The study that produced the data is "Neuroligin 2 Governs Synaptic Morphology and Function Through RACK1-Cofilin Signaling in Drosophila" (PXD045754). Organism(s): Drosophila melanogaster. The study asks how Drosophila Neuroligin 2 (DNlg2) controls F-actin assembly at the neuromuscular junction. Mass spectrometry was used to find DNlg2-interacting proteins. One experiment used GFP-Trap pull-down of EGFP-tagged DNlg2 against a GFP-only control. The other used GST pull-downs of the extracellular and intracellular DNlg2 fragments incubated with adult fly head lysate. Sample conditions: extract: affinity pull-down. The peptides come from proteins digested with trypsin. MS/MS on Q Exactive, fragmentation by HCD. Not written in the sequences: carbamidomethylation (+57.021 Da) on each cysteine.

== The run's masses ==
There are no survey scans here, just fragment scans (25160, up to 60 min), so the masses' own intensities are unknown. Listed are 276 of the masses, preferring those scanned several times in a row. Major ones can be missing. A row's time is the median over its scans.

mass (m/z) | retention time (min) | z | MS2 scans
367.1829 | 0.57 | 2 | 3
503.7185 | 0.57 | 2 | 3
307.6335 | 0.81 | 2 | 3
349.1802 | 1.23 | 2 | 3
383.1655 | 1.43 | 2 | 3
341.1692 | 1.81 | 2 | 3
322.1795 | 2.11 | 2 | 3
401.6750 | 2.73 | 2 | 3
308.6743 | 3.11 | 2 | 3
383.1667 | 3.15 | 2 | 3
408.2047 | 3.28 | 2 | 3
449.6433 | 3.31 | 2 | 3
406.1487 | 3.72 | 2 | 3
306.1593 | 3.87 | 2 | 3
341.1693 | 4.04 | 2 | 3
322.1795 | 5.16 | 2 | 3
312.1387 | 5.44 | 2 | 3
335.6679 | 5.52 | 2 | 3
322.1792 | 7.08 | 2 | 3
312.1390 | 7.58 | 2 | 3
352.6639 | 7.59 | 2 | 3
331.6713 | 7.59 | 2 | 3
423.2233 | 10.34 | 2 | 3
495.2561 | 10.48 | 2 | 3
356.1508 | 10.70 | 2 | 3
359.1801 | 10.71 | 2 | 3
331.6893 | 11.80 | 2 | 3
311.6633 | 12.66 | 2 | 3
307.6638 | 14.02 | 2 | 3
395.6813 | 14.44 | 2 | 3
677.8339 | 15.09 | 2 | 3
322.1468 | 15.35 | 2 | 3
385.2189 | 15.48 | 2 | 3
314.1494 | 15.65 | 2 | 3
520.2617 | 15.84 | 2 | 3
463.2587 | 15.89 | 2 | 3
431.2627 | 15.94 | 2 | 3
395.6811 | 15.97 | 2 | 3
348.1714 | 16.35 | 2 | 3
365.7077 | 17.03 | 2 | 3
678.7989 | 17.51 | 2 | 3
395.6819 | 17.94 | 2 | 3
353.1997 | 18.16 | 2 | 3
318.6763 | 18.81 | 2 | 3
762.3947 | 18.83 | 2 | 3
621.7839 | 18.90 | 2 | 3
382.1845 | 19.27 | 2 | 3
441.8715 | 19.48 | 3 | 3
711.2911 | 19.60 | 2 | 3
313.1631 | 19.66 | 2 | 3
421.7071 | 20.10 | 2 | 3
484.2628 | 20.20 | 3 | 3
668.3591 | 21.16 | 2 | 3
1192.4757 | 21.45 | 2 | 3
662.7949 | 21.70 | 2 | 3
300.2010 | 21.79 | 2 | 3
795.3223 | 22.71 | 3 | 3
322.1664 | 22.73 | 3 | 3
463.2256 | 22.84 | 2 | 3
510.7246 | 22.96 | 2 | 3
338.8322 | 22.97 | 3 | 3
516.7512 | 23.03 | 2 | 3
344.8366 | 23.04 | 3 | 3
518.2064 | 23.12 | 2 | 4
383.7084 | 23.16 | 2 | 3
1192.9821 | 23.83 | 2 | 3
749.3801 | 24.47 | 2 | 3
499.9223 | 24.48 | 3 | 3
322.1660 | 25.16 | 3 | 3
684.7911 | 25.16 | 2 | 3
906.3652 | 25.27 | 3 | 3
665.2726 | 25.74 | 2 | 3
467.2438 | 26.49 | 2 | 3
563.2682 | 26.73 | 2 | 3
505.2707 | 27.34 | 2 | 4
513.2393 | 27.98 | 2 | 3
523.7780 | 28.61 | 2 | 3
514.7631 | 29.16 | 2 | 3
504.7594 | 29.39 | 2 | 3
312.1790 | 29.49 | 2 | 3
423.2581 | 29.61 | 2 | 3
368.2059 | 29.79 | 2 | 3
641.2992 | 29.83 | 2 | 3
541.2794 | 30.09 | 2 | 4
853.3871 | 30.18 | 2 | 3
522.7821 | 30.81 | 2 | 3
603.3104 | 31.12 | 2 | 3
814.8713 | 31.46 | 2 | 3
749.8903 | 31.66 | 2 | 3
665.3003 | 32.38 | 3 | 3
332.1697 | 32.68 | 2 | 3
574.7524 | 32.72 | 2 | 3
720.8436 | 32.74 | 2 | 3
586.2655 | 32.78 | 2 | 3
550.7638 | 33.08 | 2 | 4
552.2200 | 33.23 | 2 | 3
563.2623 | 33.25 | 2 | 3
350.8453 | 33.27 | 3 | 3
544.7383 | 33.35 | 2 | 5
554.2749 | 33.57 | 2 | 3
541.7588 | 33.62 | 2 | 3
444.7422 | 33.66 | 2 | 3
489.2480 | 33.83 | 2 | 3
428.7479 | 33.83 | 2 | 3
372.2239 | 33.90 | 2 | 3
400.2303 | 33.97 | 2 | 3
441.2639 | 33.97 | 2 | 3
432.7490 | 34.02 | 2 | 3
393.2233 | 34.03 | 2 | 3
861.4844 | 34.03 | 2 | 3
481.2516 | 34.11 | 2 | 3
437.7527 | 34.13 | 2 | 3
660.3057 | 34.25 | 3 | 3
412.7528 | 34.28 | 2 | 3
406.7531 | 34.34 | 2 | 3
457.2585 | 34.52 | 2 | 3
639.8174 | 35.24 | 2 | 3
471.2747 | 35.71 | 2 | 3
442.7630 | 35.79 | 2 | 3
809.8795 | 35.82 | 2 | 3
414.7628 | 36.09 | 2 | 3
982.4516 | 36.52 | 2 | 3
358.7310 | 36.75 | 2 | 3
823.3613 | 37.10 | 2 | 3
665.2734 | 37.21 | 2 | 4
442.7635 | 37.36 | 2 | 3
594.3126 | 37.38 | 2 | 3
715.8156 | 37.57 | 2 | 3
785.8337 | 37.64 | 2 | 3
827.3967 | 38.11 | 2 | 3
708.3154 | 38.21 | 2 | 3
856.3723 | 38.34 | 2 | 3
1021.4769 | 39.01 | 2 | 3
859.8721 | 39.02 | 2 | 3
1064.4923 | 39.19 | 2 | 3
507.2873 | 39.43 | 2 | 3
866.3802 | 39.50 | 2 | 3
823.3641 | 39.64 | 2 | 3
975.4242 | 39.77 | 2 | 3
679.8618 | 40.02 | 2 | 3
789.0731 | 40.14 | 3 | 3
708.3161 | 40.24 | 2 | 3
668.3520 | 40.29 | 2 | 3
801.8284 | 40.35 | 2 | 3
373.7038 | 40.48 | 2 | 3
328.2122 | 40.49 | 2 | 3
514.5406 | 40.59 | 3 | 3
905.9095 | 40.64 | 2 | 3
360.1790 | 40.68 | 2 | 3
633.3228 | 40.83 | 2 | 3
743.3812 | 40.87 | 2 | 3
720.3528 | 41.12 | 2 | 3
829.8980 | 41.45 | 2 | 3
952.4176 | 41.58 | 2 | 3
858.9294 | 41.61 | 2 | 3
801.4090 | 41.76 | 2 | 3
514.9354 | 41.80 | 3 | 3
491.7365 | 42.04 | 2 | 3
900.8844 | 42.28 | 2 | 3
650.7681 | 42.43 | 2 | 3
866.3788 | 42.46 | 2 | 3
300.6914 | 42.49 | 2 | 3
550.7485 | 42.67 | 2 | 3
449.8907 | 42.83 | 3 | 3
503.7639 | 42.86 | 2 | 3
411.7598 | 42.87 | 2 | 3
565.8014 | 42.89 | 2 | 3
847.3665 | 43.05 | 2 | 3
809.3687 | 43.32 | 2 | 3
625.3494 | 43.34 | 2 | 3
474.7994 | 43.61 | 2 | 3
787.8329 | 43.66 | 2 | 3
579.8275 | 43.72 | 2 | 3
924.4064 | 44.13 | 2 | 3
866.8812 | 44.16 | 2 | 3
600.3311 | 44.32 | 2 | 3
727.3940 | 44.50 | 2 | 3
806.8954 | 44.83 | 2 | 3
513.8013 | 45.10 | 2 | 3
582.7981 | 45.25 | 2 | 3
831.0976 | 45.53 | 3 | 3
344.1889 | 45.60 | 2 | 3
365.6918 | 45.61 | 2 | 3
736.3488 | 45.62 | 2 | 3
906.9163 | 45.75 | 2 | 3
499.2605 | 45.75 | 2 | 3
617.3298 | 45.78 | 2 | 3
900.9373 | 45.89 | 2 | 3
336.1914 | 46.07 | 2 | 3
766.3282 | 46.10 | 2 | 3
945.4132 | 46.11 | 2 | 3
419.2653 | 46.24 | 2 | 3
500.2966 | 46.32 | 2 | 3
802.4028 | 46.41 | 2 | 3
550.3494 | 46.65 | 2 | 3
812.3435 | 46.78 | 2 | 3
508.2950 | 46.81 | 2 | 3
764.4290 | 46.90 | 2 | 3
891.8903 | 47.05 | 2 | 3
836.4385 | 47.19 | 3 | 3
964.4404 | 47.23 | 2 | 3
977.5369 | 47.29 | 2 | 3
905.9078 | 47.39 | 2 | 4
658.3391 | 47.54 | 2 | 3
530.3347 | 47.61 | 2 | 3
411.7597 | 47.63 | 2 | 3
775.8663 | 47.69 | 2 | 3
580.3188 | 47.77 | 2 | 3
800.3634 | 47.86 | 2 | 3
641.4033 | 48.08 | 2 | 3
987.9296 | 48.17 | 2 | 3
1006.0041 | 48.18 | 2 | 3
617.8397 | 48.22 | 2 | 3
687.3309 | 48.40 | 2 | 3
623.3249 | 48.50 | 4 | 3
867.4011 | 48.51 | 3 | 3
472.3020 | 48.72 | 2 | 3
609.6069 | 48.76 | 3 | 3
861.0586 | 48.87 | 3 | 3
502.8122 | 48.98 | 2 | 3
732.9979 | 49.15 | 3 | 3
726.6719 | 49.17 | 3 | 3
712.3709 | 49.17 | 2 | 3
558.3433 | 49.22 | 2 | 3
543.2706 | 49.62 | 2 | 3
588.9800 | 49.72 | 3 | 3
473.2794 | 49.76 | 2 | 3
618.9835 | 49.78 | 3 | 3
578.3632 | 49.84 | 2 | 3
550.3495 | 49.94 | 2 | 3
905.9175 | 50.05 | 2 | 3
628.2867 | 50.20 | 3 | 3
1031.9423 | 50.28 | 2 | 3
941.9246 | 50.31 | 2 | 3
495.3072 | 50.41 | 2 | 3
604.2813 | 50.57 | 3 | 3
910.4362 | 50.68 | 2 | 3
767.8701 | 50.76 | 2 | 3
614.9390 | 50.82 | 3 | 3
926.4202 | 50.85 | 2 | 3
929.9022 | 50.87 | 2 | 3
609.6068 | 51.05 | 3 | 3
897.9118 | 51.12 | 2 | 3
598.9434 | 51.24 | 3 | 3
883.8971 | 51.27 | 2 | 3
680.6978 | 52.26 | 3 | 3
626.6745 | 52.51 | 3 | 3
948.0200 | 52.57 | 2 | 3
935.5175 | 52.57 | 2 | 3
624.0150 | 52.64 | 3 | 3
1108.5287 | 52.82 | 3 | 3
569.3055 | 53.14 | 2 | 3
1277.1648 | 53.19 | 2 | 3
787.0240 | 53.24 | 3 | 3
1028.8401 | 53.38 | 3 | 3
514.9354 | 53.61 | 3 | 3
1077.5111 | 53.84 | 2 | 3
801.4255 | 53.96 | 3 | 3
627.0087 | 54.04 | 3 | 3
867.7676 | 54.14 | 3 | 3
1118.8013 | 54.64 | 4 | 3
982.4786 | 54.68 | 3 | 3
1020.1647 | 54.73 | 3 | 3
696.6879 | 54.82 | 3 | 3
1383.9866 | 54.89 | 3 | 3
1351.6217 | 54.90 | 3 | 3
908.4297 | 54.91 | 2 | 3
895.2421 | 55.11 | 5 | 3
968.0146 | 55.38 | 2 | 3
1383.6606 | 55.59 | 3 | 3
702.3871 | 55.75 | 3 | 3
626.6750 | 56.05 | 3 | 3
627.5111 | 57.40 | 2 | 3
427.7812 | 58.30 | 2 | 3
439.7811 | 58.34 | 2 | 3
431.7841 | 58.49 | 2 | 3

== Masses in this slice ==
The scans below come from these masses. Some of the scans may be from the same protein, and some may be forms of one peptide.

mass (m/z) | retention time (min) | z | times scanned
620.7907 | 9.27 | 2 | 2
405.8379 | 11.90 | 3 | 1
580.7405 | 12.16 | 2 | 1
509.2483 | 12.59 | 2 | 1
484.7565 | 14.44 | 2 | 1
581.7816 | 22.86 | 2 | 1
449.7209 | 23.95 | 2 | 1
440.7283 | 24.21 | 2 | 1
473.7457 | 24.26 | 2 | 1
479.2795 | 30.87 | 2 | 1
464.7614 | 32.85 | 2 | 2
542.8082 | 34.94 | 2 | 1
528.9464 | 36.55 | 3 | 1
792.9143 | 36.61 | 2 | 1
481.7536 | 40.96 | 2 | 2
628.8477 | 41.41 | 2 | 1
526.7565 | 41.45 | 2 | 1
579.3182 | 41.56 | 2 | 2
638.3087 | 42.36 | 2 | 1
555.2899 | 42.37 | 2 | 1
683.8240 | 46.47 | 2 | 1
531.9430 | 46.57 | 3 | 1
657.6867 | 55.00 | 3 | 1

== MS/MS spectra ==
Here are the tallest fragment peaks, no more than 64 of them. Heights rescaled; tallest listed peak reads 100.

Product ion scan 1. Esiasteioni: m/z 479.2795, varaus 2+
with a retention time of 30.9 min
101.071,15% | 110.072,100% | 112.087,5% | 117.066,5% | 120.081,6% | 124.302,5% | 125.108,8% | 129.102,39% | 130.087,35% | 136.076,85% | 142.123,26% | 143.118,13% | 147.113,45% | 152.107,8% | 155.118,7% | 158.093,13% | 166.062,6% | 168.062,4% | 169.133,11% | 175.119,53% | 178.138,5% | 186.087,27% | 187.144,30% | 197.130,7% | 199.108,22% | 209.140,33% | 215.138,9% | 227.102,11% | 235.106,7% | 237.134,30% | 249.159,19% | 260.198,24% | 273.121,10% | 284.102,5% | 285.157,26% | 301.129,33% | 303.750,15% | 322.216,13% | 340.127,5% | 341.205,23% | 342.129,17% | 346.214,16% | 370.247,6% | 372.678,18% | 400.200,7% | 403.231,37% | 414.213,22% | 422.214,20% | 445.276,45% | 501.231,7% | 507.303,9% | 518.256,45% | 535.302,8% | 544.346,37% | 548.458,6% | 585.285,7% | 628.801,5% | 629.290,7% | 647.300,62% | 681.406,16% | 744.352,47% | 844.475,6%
Match: IYHVGQIK [firm, 99%]
Protein: Vitellogenin-3 (Yp3, P06607)
Assigned peaks:
* 101.07 = Imm-Q
* 110.07 = Imm-H
* 129.10 = y1-H2O
* 130.09 = y1-NH3
* 136.08 = Imm-Y
* 147.11 = y1
* 249.16 = a2
* 260.20 = y2
* 285.16 = int(VGQ)
* 341.21 = y6++
* 370.25 = y3-H2O
* 400.20 = int(YHV)
* 414.21 = b3
* 422.21 = int(HVGQ)
* 445.28 = y4
* 544.35 = y5
* 681.41 = y6
* 844.48 = y7
Further peaks fit a co-eluting peptide: LTPEDIDR (2+, m/z 479.75): y1 175.12, b2 215.14, y3 403.23, y4 518.26, y5 647.30, y6 744.35

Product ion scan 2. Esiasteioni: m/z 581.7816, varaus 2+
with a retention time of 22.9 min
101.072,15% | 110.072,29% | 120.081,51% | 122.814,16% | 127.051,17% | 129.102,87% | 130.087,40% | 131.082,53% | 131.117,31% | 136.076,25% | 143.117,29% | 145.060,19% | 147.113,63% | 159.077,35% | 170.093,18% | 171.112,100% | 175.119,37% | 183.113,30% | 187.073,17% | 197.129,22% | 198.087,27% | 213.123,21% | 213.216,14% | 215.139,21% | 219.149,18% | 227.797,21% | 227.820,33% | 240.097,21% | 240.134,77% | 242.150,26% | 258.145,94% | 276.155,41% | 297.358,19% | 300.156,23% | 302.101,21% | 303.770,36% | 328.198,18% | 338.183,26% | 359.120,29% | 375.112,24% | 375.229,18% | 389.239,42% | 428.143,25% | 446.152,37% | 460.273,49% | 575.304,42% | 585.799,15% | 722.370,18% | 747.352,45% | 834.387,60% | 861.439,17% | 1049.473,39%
Match: IGSASGDDALEK [firm, 99%]
Protein: Phosphoserine aminotransferase (Psat, Q9VAN0)
Assigned peaks:
* 127.05 = int(GS-H2O)
* 129.10 = y1-H2O
* 130.09 = y1-NH3
* 131.08 = int(SA-CO)
* 143.12 = a2
* 145.06 = int(GS)
* 147.11 = y1
* 159.08 = int(SA)
* 171.11 = b2
* 187.07 = int(DA)
* 240.13 = b3-H2O
* 258.15 = b3
* 276.16 = y2
* 300.16 = int(DAL)
* 302.10 = int(DDA)
* 359.12 = int(GDDA)
* 375.11 = int(SGDD)
* 389.24 = y3
* 460.27 = y4
* 575.30 = y5
* 747.35 = y7
* 834.39 = y8
* 1049.47 = y11

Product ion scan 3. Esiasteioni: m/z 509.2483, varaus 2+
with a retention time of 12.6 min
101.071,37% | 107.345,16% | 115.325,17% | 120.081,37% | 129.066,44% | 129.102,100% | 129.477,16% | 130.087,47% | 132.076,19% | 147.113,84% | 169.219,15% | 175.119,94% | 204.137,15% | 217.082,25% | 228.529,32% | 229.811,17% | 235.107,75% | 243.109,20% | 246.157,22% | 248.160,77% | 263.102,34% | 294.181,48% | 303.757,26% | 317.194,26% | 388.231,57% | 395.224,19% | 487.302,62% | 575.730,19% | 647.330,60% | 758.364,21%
Match: GANQCVAAAR [firm, 99%]
Protein: Ribokinase (Dmel\CG13369, O77425)
Assigned peaks:
* 101.07 = a2
* 129.07 = b2
* 175.12 = y1
* 243.11 = b3
* 246.16 = y2
* 317.19 = y3
* 388.23 = y4
* 487.30 = y5
* 647.33 = y6
* 758.36 = y7-NH3

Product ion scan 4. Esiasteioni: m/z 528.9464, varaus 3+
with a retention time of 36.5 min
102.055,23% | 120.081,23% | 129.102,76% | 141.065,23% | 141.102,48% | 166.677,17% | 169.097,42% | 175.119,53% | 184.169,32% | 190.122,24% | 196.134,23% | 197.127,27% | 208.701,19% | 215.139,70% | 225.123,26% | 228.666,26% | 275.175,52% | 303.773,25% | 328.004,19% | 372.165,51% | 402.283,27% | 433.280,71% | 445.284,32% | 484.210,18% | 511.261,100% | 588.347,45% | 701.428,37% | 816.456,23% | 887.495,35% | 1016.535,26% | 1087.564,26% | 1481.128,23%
Match: ELSAPAEADLGEVKR [firm, 99%]
Protein: Thioredoxin domain-containing protein 5 homolog (prtp, Q9VYV3)
Assigned peaks:
* 102.06 = a1
* 175.12 = y1
* 215.14 = a2
* 225.12 = b2-H2O
* 402.28 = y3
* 588.35 = y5
* 701.43 = y6
* 816.46 = y7
* 887.50 = y8
* 1016.54 = y9
* 1087.56 = y10

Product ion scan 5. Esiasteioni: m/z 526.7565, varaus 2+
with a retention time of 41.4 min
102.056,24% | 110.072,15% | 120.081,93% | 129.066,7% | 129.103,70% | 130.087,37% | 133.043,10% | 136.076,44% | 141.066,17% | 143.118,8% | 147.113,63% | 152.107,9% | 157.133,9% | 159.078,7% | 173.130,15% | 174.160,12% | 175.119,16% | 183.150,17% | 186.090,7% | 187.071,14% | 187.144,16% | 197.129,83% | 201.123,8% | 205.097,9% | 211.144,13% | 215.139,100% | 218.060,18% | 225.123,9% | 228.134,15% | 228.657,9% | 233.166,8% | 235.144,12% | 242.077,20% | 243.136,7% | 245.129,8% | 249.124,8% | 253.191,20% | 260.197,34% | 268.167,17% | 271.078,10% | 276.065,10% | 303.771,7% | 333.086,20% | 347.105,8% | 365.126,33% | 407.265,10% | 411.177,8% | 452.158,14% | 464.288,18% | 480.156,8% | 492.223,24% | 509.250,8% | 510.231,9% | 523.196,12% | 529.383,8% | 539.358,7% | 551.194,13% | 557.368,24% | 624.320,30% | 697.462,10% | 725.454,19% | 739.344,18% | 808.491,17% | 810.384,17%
Match: ELADCGFIK [firm, 99%]
Protein: LIM domain-containing protein (stck, Q8INQ9)
Assigned peaks:
* 102.06 = a1
* 120.08 = Imm-F
* 129.10 = y1-H2O
* 130.09 = y1-NH3
* 133.04 = Imm-C(cam)
* 147.11 = y1
* 215.14 = a2
* 225.12 = b2-H2O
* 243.14 = b2
* 260.20 = y2
* 333.09 = int(DCG)
* 347.11 = int(ADC)
* 365.13 = int(CGF)
* 407.27 = y3
* 464.29 = y4
* 480.16 = int(DCGF)
* 624.32 = y5
* 739.34 = y6
* 810.38 = y7

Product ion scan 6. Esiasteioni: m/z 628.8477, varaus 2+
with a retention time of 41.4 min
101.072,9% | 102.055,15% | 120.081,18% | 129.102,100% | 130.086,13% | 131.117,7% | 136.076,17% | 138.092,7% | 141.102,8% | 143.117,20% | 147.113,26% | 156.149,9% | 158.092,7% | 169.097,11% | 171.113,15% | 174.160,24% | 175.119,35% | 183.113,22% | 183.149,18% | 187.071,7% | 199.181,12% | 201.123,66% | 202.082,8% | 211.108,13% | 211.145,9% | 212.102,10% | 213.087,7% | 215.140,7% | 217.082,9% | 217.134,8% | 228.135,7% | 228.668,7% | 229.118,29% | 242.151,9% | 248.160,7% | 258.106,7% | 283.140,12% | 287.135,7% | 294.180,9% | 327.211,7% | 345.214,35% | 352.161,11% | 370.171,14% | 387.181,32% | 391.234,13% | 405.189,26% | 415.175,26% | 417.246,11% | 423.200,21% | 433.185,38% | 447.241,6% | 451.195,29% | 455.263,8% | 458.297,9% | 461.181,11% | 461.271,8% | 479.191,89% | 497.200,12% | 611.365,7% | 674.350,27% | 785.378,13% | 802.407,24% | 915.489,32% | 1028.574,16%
Match: EVILQQEIER [firm, 99%]
Protein: Short stop, isoform H (shot, A1Z9J3)
Assigned peaks:
* 101.07 = Imm-Q
* 102.06 = a1
* 158.09 = y1-NH3
* 175.12 = y1
* 201.12 = a2
* 211.11 = b2-H2O
* 229.12 = b2
* 287.14 = y2-NH3
* 417.25 = y3
* 674.35 = y5
* 785.38 = y6-NH3
* 802.41 = y6
* 915.49 = y7
* 1028.57 = y8

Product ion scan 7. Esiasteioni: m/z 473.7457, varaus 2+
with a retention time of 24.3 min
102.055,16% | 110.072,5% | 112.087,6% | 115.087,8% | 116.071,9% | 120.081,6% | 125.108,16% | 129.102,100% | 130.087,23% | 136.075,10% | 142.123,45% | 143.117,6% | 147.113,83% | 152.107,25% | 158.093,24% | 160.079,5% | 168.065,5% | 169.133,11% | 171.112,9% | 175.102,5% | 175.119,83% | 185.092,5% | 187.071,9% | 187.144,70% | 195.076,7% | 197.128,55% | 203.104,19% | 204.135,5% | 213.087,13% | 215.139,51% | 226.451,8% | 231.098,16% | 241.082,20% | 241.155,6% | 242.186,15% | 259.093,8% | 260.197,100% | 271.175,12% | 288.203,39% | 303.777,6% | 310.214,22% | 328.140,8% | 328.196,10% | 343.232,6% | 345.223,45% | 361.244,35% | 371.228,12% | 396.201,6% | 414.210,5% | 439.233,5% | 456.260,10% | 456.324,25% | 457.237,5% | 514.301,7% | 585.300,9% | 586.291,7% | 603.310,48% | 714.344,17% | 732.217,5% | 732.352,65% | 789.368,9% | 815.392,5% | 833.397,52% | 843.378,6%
Match: LTEEEGLR [firm, 99%]
Protein: Cuticular protein 49Ab (Cpr49Ab, A1Z8Y3)
Assigned peaks:
* 102.06 = Imm-E
* 112.09 = Imm-R-NH3
* 143.12 = int(GL-CO)
* 158.09 = y1-NH3
* 171.11 = int(GL)
* 175.12 = y1
* 187.07 = int(EG)
* 187.14 = a2
* 197.13 = b2-H2O
* 203.10 = int(TE-CO)
* 213.09 = int(TE-H2O)
* 215.14 = b2
* 231.10 = int(TE)
* 241.08 = int(EE-H2O)
* 259.09 = int(EE)
* 271.18 = y2-NH3
* 288.20 = y2
* 328.20 = y3-NH3
* 345.22 = y3
* 456.26 = y4-H2O
* 457.24 = y4-NH3
* 585.30 = y5-H2O
* 603.31 = y5
* 714.34 = y6-H2O
* 732.35 = y6
* 815.39 = y7-H2O
* 833.40 = y7

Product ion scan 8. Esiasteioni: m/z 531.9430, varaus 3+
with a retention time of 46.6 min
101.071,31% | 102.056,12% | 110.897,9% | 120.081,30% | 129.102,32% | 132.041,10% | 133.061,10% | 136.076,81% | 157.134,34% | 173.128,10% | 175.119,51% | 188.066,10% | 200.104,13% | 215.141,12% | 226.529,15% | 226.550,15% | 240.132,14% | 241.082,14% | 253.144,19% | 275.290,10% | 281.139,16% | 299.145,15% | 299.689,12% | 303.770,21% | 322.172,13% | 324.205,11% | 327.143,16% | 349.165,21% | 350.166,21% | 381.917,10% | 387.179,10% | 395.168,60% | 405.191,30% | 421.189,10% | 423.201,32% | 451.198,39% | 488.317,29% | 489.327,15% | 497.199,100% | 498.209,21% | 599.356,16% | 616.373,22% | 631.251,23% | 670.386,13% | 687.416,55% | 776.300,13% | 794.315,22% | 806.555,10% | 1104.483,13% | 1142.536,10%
Match: KEEEDYIAQTLVR [firm, 99%]
Protein: Paramyosin, short form (Prm, P35416)
Assigned peaks:
* 101.07 = Imm-Q
* 102.06 = Imm-E
* 136.08 = Imm-Y
* 175.12 = y1
* 240.13 = b2-H2O
* 299.69 = y5-H2O++
* 387.18 = b3
* 488.32 = y4
* 498.21 = b4-H2O
* 599.36 = y5-NH3
* 616.37 = y5
* 631.25 = b5
* 670.39 = y6-NH3
* 687.42 = y6
* 776.30 = b6-H2O
* 794.32 = b6

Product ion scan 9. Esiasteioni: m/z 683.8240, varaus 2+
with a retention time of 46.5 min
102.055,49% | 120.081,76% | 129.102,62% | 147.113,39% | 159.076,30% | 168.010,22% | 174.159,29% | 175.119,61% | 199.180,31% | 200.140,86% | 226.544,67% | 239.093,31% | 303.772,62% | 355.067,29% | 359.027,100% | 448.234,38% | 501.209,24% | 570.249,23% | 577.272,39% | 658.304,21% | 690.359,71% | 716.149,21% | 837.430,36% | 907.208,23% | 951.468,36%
Match: TGEQNFIECIR [firm, 99%]
Protein: GH07301p (CT9987, Q9W0J9)
Assigned peaks:
* 102.06 = Imm-E
* 120.08 = Imm-F
* 159.08 = b2
* 175.12 = y1
* 448.23 = y3
* 577.27 = y4
* 690.36 = y5
* 837.43 = y6
* 951.47 = y7

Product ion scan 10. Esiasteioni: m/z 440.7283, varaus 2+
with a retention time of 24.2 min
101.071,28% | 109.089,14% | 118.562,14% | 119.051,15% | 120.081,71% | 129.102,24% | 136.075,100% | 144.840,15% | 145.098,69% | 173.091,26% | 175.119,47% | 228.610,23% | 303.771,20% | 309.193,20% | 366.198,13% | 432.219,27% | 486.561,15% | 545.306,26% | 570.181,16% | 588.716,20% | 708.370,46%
Match: TAYLQER [fair, 80%]
Protein: Short stop, isoform H (shot, A1Z9J3), if the peptide is right
Assigned peaks:
* 101.07 = Imm-Q
* 136.08 = Imm-Y
* 145.10 = a2
* 173.09 = b2
* 175.12 = y1
* 432.22 = y3
* 545.31 = y4
* 708.37 = y5

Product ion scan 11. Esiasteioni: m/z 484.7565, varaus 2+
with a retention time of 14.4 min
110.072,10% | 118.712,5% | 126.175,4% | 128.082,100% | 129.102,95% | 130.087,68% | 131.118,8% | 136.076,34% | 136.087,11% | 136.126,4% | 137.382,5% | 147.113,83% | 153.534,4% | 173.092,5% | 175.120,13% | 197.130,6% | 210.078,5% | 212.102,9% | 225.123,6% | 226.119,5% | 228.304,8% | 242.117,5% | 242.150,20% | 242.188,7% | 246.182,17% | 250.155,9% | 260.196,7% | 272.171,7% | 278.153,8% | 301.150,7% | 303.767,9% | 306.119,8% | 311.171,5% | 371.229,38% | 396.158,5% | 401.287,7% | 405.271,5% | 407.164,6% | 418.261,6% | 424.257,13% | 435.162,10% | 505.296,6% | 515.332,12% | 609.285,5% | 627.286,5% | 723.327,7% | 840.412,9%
Match: KGDYSTAVK [firm, 99%]
Protein: Stress-induced-phosphoprotein 1 (Stip1, Q9VPN5)
Assigned peaks:
* 129.10 = y1-H2O
* 130.09 = y1-NH3
* 136.08 = Imm-Y
* 147.11 = y1
* 246.18 = y2
* 301.15 = b3
* 418.26 = y4
* 505.30 = y5
* 723.33 = b7
* 840.41 = y8

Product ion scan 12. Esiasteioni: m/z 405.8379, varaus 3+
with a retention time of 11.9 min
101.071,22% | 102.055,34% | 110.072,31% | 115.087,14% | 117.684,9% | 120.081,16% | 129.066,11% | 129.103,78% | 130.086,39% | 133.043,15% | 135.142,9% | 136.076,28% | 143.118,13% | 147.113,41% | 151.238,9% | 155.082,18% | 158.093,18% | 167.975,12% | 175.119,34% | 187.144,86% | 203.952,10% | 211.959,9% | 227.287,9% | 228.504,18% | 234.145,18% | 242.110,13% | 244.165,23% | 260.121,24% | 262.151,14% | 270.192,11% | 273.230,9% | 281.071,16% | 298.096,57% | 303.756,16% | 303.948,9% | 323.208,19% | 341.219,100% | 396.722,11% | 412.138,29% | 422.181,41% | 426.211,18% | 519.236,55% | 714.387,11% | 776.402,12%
Match: CHNVGEPCSR [firm, 99%]
Protein: IP20607p (CG34034-RA, B3DNG2)
Assigned peaks:
* 102.06 = Imm-E
* 110.07 = Imm-H
* 133.04 = a1
* 158.09 = y1-NH3
* 175.12 = y1
* 260.12 = y4++
* 262.15 = y2
* 298.10 = b2
* 412.14 = b3
* 422.18 = y3
* 519.24 = y4

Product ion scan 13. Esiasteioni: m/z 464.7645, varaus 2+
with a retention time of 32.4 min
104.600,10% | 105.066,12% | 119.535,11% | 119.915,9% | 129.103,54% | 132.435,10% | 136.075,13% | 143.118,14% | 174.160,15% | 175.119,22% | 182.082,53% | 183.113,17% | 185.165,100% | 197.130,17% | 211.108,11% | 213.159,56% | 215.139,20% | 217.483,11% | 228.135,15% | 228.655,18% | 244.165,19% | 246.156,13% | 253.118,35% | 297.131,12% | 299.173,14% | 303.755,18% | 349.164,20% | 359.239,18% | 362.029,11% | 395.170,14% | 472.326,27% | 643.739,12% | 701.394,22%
Match: LNNDLIAR [firm, 99%]
Protein: Short stop, isoform H (shot, A1Z9J3)
Assigned peaks:
* 175.12 = y1
* 211.11 = b2-NH3
* 228.14 = b2
* 246.16 = y2
* 359.24 = y3
* 472.33 = y4
* 701.39 = y6

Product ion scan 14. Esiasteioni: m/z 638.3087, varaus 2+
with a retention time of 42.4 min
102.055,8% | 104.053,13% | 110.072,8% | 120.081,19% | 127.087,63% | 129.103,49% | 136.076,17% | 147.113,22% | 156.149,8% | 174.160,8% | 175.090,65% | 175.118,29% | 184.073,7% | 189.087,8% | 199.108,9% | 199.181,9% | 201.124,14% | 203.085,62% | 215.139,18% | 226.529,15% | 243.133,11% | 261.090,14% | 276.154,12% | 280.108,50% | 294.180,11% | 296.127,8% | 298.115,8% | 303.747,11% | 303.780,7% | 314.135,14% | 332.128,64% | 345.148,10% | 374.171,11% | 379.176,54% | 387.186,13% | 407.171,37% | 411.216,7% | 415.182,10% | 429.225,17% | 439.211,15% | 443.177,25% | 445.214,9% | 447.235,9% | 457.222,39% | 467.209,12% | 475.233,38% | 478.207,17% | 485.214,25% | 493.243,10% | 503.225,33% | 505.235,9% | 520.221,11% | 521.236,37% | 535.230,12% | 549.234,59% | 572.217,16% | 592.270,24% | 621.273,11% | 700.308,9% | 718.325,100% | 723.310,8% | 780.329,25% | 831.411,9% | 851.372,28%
Match: AMELIPTDEEK [firm, 99%]
Protein: Short stop, isoform H (shot, A1Z9J3)
Assigned peaks:
* 102.06 = Imm-E
* 104.05 = Imm-M
* 129.10 = y1-H2O
* 147.11 = y1
* 175.09 = a2
* 203.09 = b2
* 276.15 = y2
* 314.14 = int(PTD)
* 332.13 = b3
* 387.19 = y3-H2O
* 443.18 = int(PTDE)
* 445.21 = b4
* 520.22 = y4
* 572.22 = int(PTDEE)
* 621.27 = y5
* 700.31 = y6-H2O
* 718.33 = y6
* 831.41 = y7

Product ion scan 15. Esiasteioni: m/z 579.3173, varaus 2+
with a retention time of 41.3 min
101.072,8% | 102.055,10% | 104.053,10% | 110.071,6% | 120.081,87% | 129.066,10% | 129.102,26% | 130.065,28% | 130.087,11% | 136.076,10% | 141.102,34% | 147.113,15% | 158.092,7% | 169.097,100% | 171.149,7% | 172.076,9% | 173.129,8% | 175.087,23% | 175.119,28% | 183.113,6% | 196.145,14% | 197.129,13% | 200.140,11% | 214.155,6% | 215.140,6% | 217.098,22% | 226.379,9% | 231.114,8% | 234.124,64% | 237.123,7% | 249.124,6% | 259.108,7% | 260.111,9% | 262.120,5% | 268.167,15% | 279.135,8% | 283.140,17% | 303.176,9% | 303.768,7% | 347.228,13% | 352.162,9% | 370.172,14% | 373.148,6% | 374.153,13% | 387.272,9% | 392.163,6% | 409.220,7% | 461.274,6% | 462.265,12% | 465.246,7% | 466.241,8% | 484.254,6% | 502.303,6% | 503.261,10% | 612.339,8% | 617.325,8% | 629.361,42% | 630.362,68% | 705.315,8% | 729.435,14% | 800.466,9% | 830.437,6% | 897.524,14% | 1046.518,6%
Match: NFPAVPANSLK [firm, 99%]
Protein: Vitellogenin-3 (Yp3, P06607)
Assigned peaks:
* 120.08 = Imm-F
* 129.10 = y1-H2O
* 130.09 = y1-NH3
* 147.11 = y1
* 234.12 = a2
* 262.12 = b2
* 268.17 = int(PAV)
* 283.14 = int(PAN)
* 347.23 = y3
* 370.17 = int(PANS)
* 461.27 = y4
* 612.34 = y6-NH3
* 629.36 = y6

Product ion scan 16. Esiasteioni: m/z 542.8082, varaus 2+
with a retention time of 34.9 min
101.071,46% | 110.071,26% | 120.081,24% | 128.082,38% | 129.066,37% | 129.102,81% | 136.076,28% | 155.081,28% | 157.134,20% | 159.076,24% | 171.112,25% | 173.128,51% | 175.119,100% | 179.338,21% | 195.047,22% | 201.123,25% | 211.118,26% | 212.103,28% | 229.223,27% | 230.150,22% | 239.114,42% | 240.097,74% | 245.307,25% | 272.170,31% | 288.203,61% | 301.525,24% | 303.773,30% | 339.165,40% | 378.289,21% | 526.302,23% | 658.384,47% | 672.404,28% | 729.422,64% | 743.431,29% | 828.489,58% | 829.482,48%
Match: QQVALQEIR [firm, 99%]
Protein: Short stop, isoform H (shot, A1Z9J3)
Assigned peaks:
* 101.07 = a1
* 175.12 = y1
* 239.11 = b2-H2O
* 240.10 = b2-NH3
* 288.20 = y2
* 339.17 = b3-NH3
* 658.38 = y5
* 729.42 = y6
* 828.49 = y7

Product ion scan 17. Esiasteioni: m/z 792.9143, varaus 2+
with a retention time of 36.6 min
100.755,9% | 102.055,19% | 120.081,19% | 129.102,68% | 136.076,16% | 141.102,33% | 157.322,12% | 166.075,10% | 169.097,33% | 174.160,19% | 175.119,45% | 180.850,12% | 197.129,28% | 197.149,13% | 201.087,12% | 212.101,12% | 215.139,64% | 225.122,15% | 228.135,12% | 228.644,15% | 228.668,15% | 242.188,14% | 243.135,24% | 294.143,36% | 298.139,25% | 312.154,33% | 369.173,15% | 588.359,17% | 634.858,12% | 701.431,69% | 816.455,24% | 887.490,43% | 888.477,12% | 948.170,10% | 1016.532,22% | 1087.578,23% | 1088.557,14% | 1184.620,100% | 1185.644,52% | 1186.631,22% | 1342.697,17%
Same neutral mass as scan 4, in a different charge state and at about the same time. The peaks in common include that scan's y1, y6, y7, y8, y9 and y10.
Match: ELSAPAEADLGEVKR [firm, 99%]
Protein: Thioredoxin domain-containing protein 5 homolog (prtp, Q9VYV3)
Assigned peaks:
* 102.06 = a1
* 141.10 = int(AP-CO)
* 169.10 = int(AP)
* 175.12 = y1
* 201.09 = int(AE)
* 215.14 = a2
* 225.12 = b2-H2O
* 243.14 = b2
* 298.14 = int(PAE)
* 312.15 = b3-H2O
* 701.43 = y6
* 816.46 = y7
* 887.49 = y8
* 1016.53 = y9
* 1087.58 = y10
* 1184.62 = y11
* 1342.70 = y13

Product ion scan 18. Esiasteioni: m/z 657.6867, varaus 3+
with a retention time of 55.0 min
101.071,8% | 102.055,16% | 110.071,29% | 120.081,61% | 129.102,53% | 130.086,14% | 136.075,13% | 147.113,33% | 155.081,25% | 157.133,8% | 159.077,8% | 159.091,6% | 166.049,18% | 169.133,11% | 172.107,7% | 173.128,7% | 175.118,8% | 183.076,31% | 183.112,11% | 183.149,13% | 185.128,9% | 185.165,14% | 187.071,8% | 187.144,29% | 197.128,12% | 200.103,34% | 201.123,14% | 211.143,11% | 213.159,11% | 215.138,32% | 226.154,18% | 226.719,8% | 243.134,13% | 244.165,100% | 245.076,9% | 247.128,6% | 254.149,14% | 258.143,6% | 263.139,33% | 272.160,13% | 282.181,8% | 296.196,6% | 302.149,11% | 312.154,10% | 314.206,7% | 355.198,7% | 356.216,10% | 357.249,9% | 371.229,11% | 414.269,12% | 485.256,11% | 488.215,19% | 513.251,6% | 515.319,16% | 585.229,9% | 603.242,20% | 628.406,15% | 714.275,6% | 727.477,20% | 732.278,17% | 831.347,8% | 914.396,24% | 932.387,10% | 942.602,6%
Match: AQPGFGEDEVTIVLTGLPK [good, 90%]
Protein: Vitellogenin-3 (Yp3, P06607)
Assigned peaks:
* 101.07 = Imm-Q
* 102.06 = Imm-E
* 120.08 = Imm-F
* 129.10 = y1-H2O
* 130.09 = y1-NH3
* 147.11 = y1
* 172.11 = a2
* 183.08 = b2-NH3
* 200.10 = b2
* 226.15 = y2-H2O
* 244.17 = y2
* 254.15 = int(LTG-H2O)
* 272.16 = int(LTG)
* 296.20 = int(VTI-H2O)
* 302.15 = int(PGF)
* 314.21 = int(VTI)
* 357.25 = y3
* 371.23 = int(VLTG)
* 414.27 = y4
* 488.22 = int(PGFGE)
* 515.32 = y5
* 603.24 = int(PGFGED)
* 628.41 = y6
* 727.48 = y7

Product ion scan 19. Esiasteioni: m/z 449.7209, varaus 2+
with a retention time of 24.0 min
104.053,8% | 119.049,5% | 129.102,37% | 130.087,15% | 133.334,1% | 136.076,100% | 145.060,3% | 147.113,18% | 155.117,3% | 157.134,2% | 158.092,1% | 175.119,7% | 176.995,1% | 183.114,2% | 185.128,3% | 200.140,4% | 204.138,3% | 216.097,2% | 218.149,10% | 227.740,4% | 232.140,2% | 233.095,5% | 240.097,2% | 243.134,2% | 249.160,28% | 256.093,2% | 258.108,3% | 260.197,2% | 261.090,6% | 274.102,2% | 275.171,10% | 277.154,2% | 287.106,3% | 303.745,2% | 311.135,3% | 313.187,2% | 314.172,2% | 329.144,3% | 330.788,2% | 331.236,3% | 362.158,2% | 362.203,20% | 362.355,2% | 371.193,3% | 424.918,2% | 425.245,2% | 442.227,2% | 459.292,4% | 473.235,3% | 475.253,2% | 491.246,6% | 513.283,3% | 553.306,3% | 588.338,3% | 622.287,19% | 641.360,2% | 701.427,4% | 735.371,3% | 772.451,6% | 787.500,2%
Match: YIMESGAK [firm, 99%]
Protein: Small ribosomal subunit protein uS3 (RpS3, Q06559)
Assigned peaks:
* 104.05 = Imm-M
* 129.10 = y1-H2O
* 130.09 = y1-NH3
* 136.08 = Imm-Y
* 145.06 = int(SG)
* 147.11 = y1
* 200.14 = y2-H2O
* 216.10 = int(SGA)
* 218.15 = y2
* 233.10 = int(ME-CO)
* 249.16 = a2
* 256.09 = int(ESG-H2O)
* 261.09 = int(ME)
* 274.10 = int(ESG)
* 275.17 = y3
* 277.15 = b2
* 362.20 = y4
* 473.24 = y5-H2O
* 491.25 = y5
* 622.29 = y6
* 735.37 = y7

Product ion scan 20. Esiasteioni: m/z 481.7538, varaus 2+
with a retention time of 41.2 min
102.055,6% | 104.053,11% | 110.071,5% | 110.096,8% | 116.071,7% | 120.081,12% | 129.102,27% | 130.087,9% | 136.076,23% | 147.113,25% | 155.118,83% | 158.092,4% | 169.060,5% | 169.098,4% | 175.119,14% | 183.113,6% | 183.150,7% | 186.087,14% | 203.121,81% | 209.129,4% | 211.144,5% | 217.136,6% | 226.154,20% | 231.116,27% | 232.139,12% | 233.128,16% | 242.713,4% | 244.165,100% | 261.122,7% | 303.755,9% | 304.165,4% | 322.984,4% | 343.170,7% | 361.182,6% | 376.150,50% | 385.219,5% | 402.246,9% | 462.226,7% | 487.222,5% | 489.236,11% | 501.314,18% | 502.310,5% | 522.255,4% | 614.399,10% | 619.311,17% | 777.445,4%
Match: VMLPYDPK [good, 90%]
Protein: Small ribosomal subunit protein uS3 (RpS3, Q06559)
Assigned peaks:
* 104.05 = Imm-M
* 129.10 = y1-H2O
* 130.09 = y1-NH3
* 136.08 = Imm-Y
* 147.11 = y1
* 183.15 = int(LP-CO)
* 203.12 = a2
* 211.14 = int(LP)
* 226.15 = y2-H2O
* 231.12 = b2
* 233.13 = int(PY-CO)
* 244.17 = y2
* 261.12 = int(PY)
* 376.15 = int(PYD)
* 489.24 = int(LPYD)
* 522.26 = y4
* 619.31 = y5

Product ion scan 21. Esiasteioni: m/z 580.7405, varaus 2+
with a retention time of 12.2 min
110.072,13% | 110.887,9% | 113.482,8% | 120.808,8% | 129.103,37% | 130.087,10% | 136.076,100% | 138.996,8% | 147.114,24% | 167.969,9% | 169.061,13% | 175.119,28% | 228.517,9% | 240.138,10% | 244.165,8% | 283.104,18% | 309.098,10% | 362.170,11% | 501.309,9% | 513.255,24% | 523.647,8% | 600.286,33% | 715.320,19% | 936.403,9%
Match: [-17.0265]-QGGGYDSGSGHR [firm, 99%]
Protein: RNA-binding protein cabeza (caz, Q27294)
Assigned peaks:
* 110.07 = Imm-H
* 136.08 = Imm-Y
* 169.06 = b2
* 175.12 = y1
* 283.10 = b4
* 513.26 = y5
* 600.29 = y6
* 715.32 = y7

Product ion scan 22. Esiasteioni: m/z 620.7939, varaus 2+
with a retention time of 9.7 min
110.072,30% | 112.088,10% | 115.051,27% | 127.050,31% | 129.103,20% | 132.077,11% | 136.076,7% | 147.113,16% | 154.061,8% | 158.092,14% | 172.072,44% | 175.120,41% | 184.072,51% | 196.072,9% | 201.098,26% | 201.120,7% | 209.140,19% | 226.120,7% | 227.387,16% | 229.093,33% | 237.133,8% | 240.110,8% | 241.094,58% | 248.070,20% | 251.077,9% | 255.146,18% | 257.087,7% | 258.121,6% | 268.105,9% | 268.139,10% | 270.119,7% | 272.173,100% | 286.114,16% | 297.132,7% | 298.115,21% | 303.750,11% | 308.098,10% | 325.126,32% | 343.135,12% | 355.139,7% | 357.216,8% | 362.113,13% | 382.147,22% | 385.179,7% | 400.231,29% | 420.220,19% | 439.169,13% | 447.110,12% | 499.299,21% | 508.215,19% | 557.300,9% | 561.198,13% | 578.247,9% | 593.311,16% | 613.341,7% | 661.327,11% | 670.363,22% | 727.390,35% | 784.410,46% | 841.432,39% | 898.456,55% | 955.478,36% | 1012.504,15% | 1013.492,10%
Match: GGGGGGGGGGGNVQPR [firm, 99%]
Protein: RNA-binding protein cabeza (caz, Q27294)
Assigned peaks:
* 112.09 = Imm-R-NH3
* 115.05 = b2
* 154.06 = b3-H2O
* 158.09 = y1-NH3
* 172.07 = b3
* 175.12 = y1
* 201.10 = a4
* 226.12 = int(QP)
* 229.09 = b4
* 255.15 = y2-NH3
* 258.12 = a5
* 268.11 = b5-H2O
* 272.17 = y2
* 286.11 = b5
* 325.13 = b6-H2O
* 343.14 = b6
* 382.15 = b7-H2O
* 400.23 = y3
* 439.17 = b8-H2O
* 499.30 = y4
* 613.34 = y5
* 670.36 = y6
* 727.39 = y7
* 784.41 = y8
* 841.43 = y9
* 898.46 = y10
* 955.48 = y11
* 1012.50 = y12

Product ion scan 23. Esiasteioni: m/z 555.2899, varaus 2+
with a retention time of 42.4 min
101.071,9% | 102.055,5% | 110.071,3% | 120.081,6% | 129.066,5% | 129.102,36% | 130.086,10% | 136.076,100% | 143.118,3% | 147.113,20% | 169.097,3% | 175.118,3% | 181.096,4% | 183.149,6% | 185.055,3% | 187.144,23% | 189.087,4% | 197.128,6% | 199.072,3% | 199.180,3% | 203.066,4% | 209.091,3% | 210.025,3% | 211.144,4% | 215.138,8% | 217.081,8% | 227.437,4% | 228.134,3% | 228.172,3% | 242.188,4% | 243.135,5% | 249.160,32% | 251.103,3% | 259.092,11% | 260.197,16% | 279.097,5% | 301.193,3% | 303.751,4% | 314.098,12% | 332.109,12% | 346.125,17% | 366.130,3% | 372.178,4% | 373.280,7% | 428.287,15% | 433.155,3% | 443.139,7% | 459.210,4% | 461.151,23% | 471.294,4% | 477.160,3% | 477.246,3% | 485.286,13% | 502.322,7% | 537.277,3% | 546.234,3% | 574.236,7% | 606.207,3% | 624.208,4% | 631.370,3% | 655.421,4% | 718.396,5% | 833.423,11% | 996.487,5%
Match: IYDSEELLK [firm, 99%]
Protein: Asparagine--tRNA ligase, cytoplasmic (AsnRS, Q9V434)
Assigned peaks:
* 102.06 = Imm-E
* 129.10 = y1-H2O
* 130.09 = y1-NH3
* 136.08 = Imm-Y
* 147.11 = y1
* 242.19 = y2-H2O
* 249.16 = a2
* 260.20 = y2
* 314.10 = int(DSE-H2O)
* 332.11 = int(DSE)
* 346.13 = int(SEE)
* 366.13 = int(YDS)
* 372.18 = int(EEL)
* 373.28 = y3
* 459.21 = int(SEEL)
* 461.15 = int(DSEE)
* 502.32 = y4
* 631.37 = y5
* 718.40 = y6
* 833.42 = y7
* 996.49 = y8

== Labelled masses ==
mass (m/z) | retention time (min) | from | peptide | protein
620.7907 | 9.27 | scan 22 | GGGGGGGGGGGNVQPR | caz
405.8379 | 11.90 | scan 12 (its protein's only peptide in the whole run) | CHNVGEPCSR | IP20607p (B3DNG2) (rests on one peptide)
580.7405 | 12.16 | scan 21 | [-17.0265]-QGGGYDSGSGHR | caz
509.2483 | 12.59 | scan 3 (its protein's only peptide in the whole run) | GANQCVAAAR | Ribokinase (O77425) (rests on one peptide)
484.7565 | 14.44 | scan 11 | KGDYSTAVK | Stip1
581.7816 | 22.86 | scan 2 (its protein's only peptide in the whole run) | IGSASGDDALEK | Psat (rests on one peptide)
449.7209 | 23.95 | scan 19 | YIMESGAK | RpS3
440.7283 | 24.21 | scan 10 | TAYLQER (uncertain) | shot, if the peptide is right
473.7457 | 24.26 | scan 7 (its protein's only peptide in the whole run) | LTEEEGLR | Cpr49Ab (rests on one peptide)
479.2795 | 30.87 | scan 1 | IYHVGQIK | Yp3
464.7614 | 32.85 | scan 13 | LNNDLIAR | shot
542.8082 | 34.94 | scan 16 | QQVALQEIR | shot
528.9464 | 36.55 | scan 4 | ELSAPAEADLGEVKR | prtp
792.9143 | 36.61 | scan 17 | ELSAPAEADLGEVKR | prtp
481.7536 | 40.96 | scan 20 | VMLPYDPK | RpS3
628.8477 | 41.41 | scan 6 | EVILQQEIER | shot
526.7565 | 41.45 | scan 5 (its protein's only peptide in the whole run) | ELADCGFIK | stck (rests on one peptide)
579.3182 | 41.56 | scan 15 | NFPAVPANSLK | Yp3
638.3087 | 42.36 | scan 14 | AMELIPTDEEK | shot
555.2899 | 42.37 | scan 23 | IYDSEELLK | AsnRS
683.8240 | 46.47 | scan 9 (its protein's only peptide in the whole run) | TGEQNFIECIR | GH07301p (Q9W0J9) (rests on one peptide)
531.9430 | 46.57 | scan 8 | KEEEDYIAQTLVR | Prm
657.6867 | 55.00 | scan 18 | AQPGFGEDEVTIVLTGLPK | Yp3

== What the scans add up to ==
- Scans 1, 15 and 18: 3 peptides of Vitellogenin-3 (Yp3, P06607). These scans cover residues 68-75, 114-132 and 354-364 of its 420 residues.
- Scans 6, 13, 14 and 16: 4 peptides of Short stop, isoform H (shot, A1Z9J3). These scans cover residues 445-454, 6206-6213, 6686-6696 and 7348-7356 of its 8805 residues. Scan 10 may belong here too.
- Scans 19 and 20: 2 peptides of Small ribosomal subunit protein uS3 (RpS3, Q06559). These scans cover residues 127-134 and 190-197 of its 246 residues.
- Scans 21 and 22: 2 peptides of RNA-binding protein cabeza (caz, Q27294). These scans cover residues 44-55 and 260-275 of its 399 residues.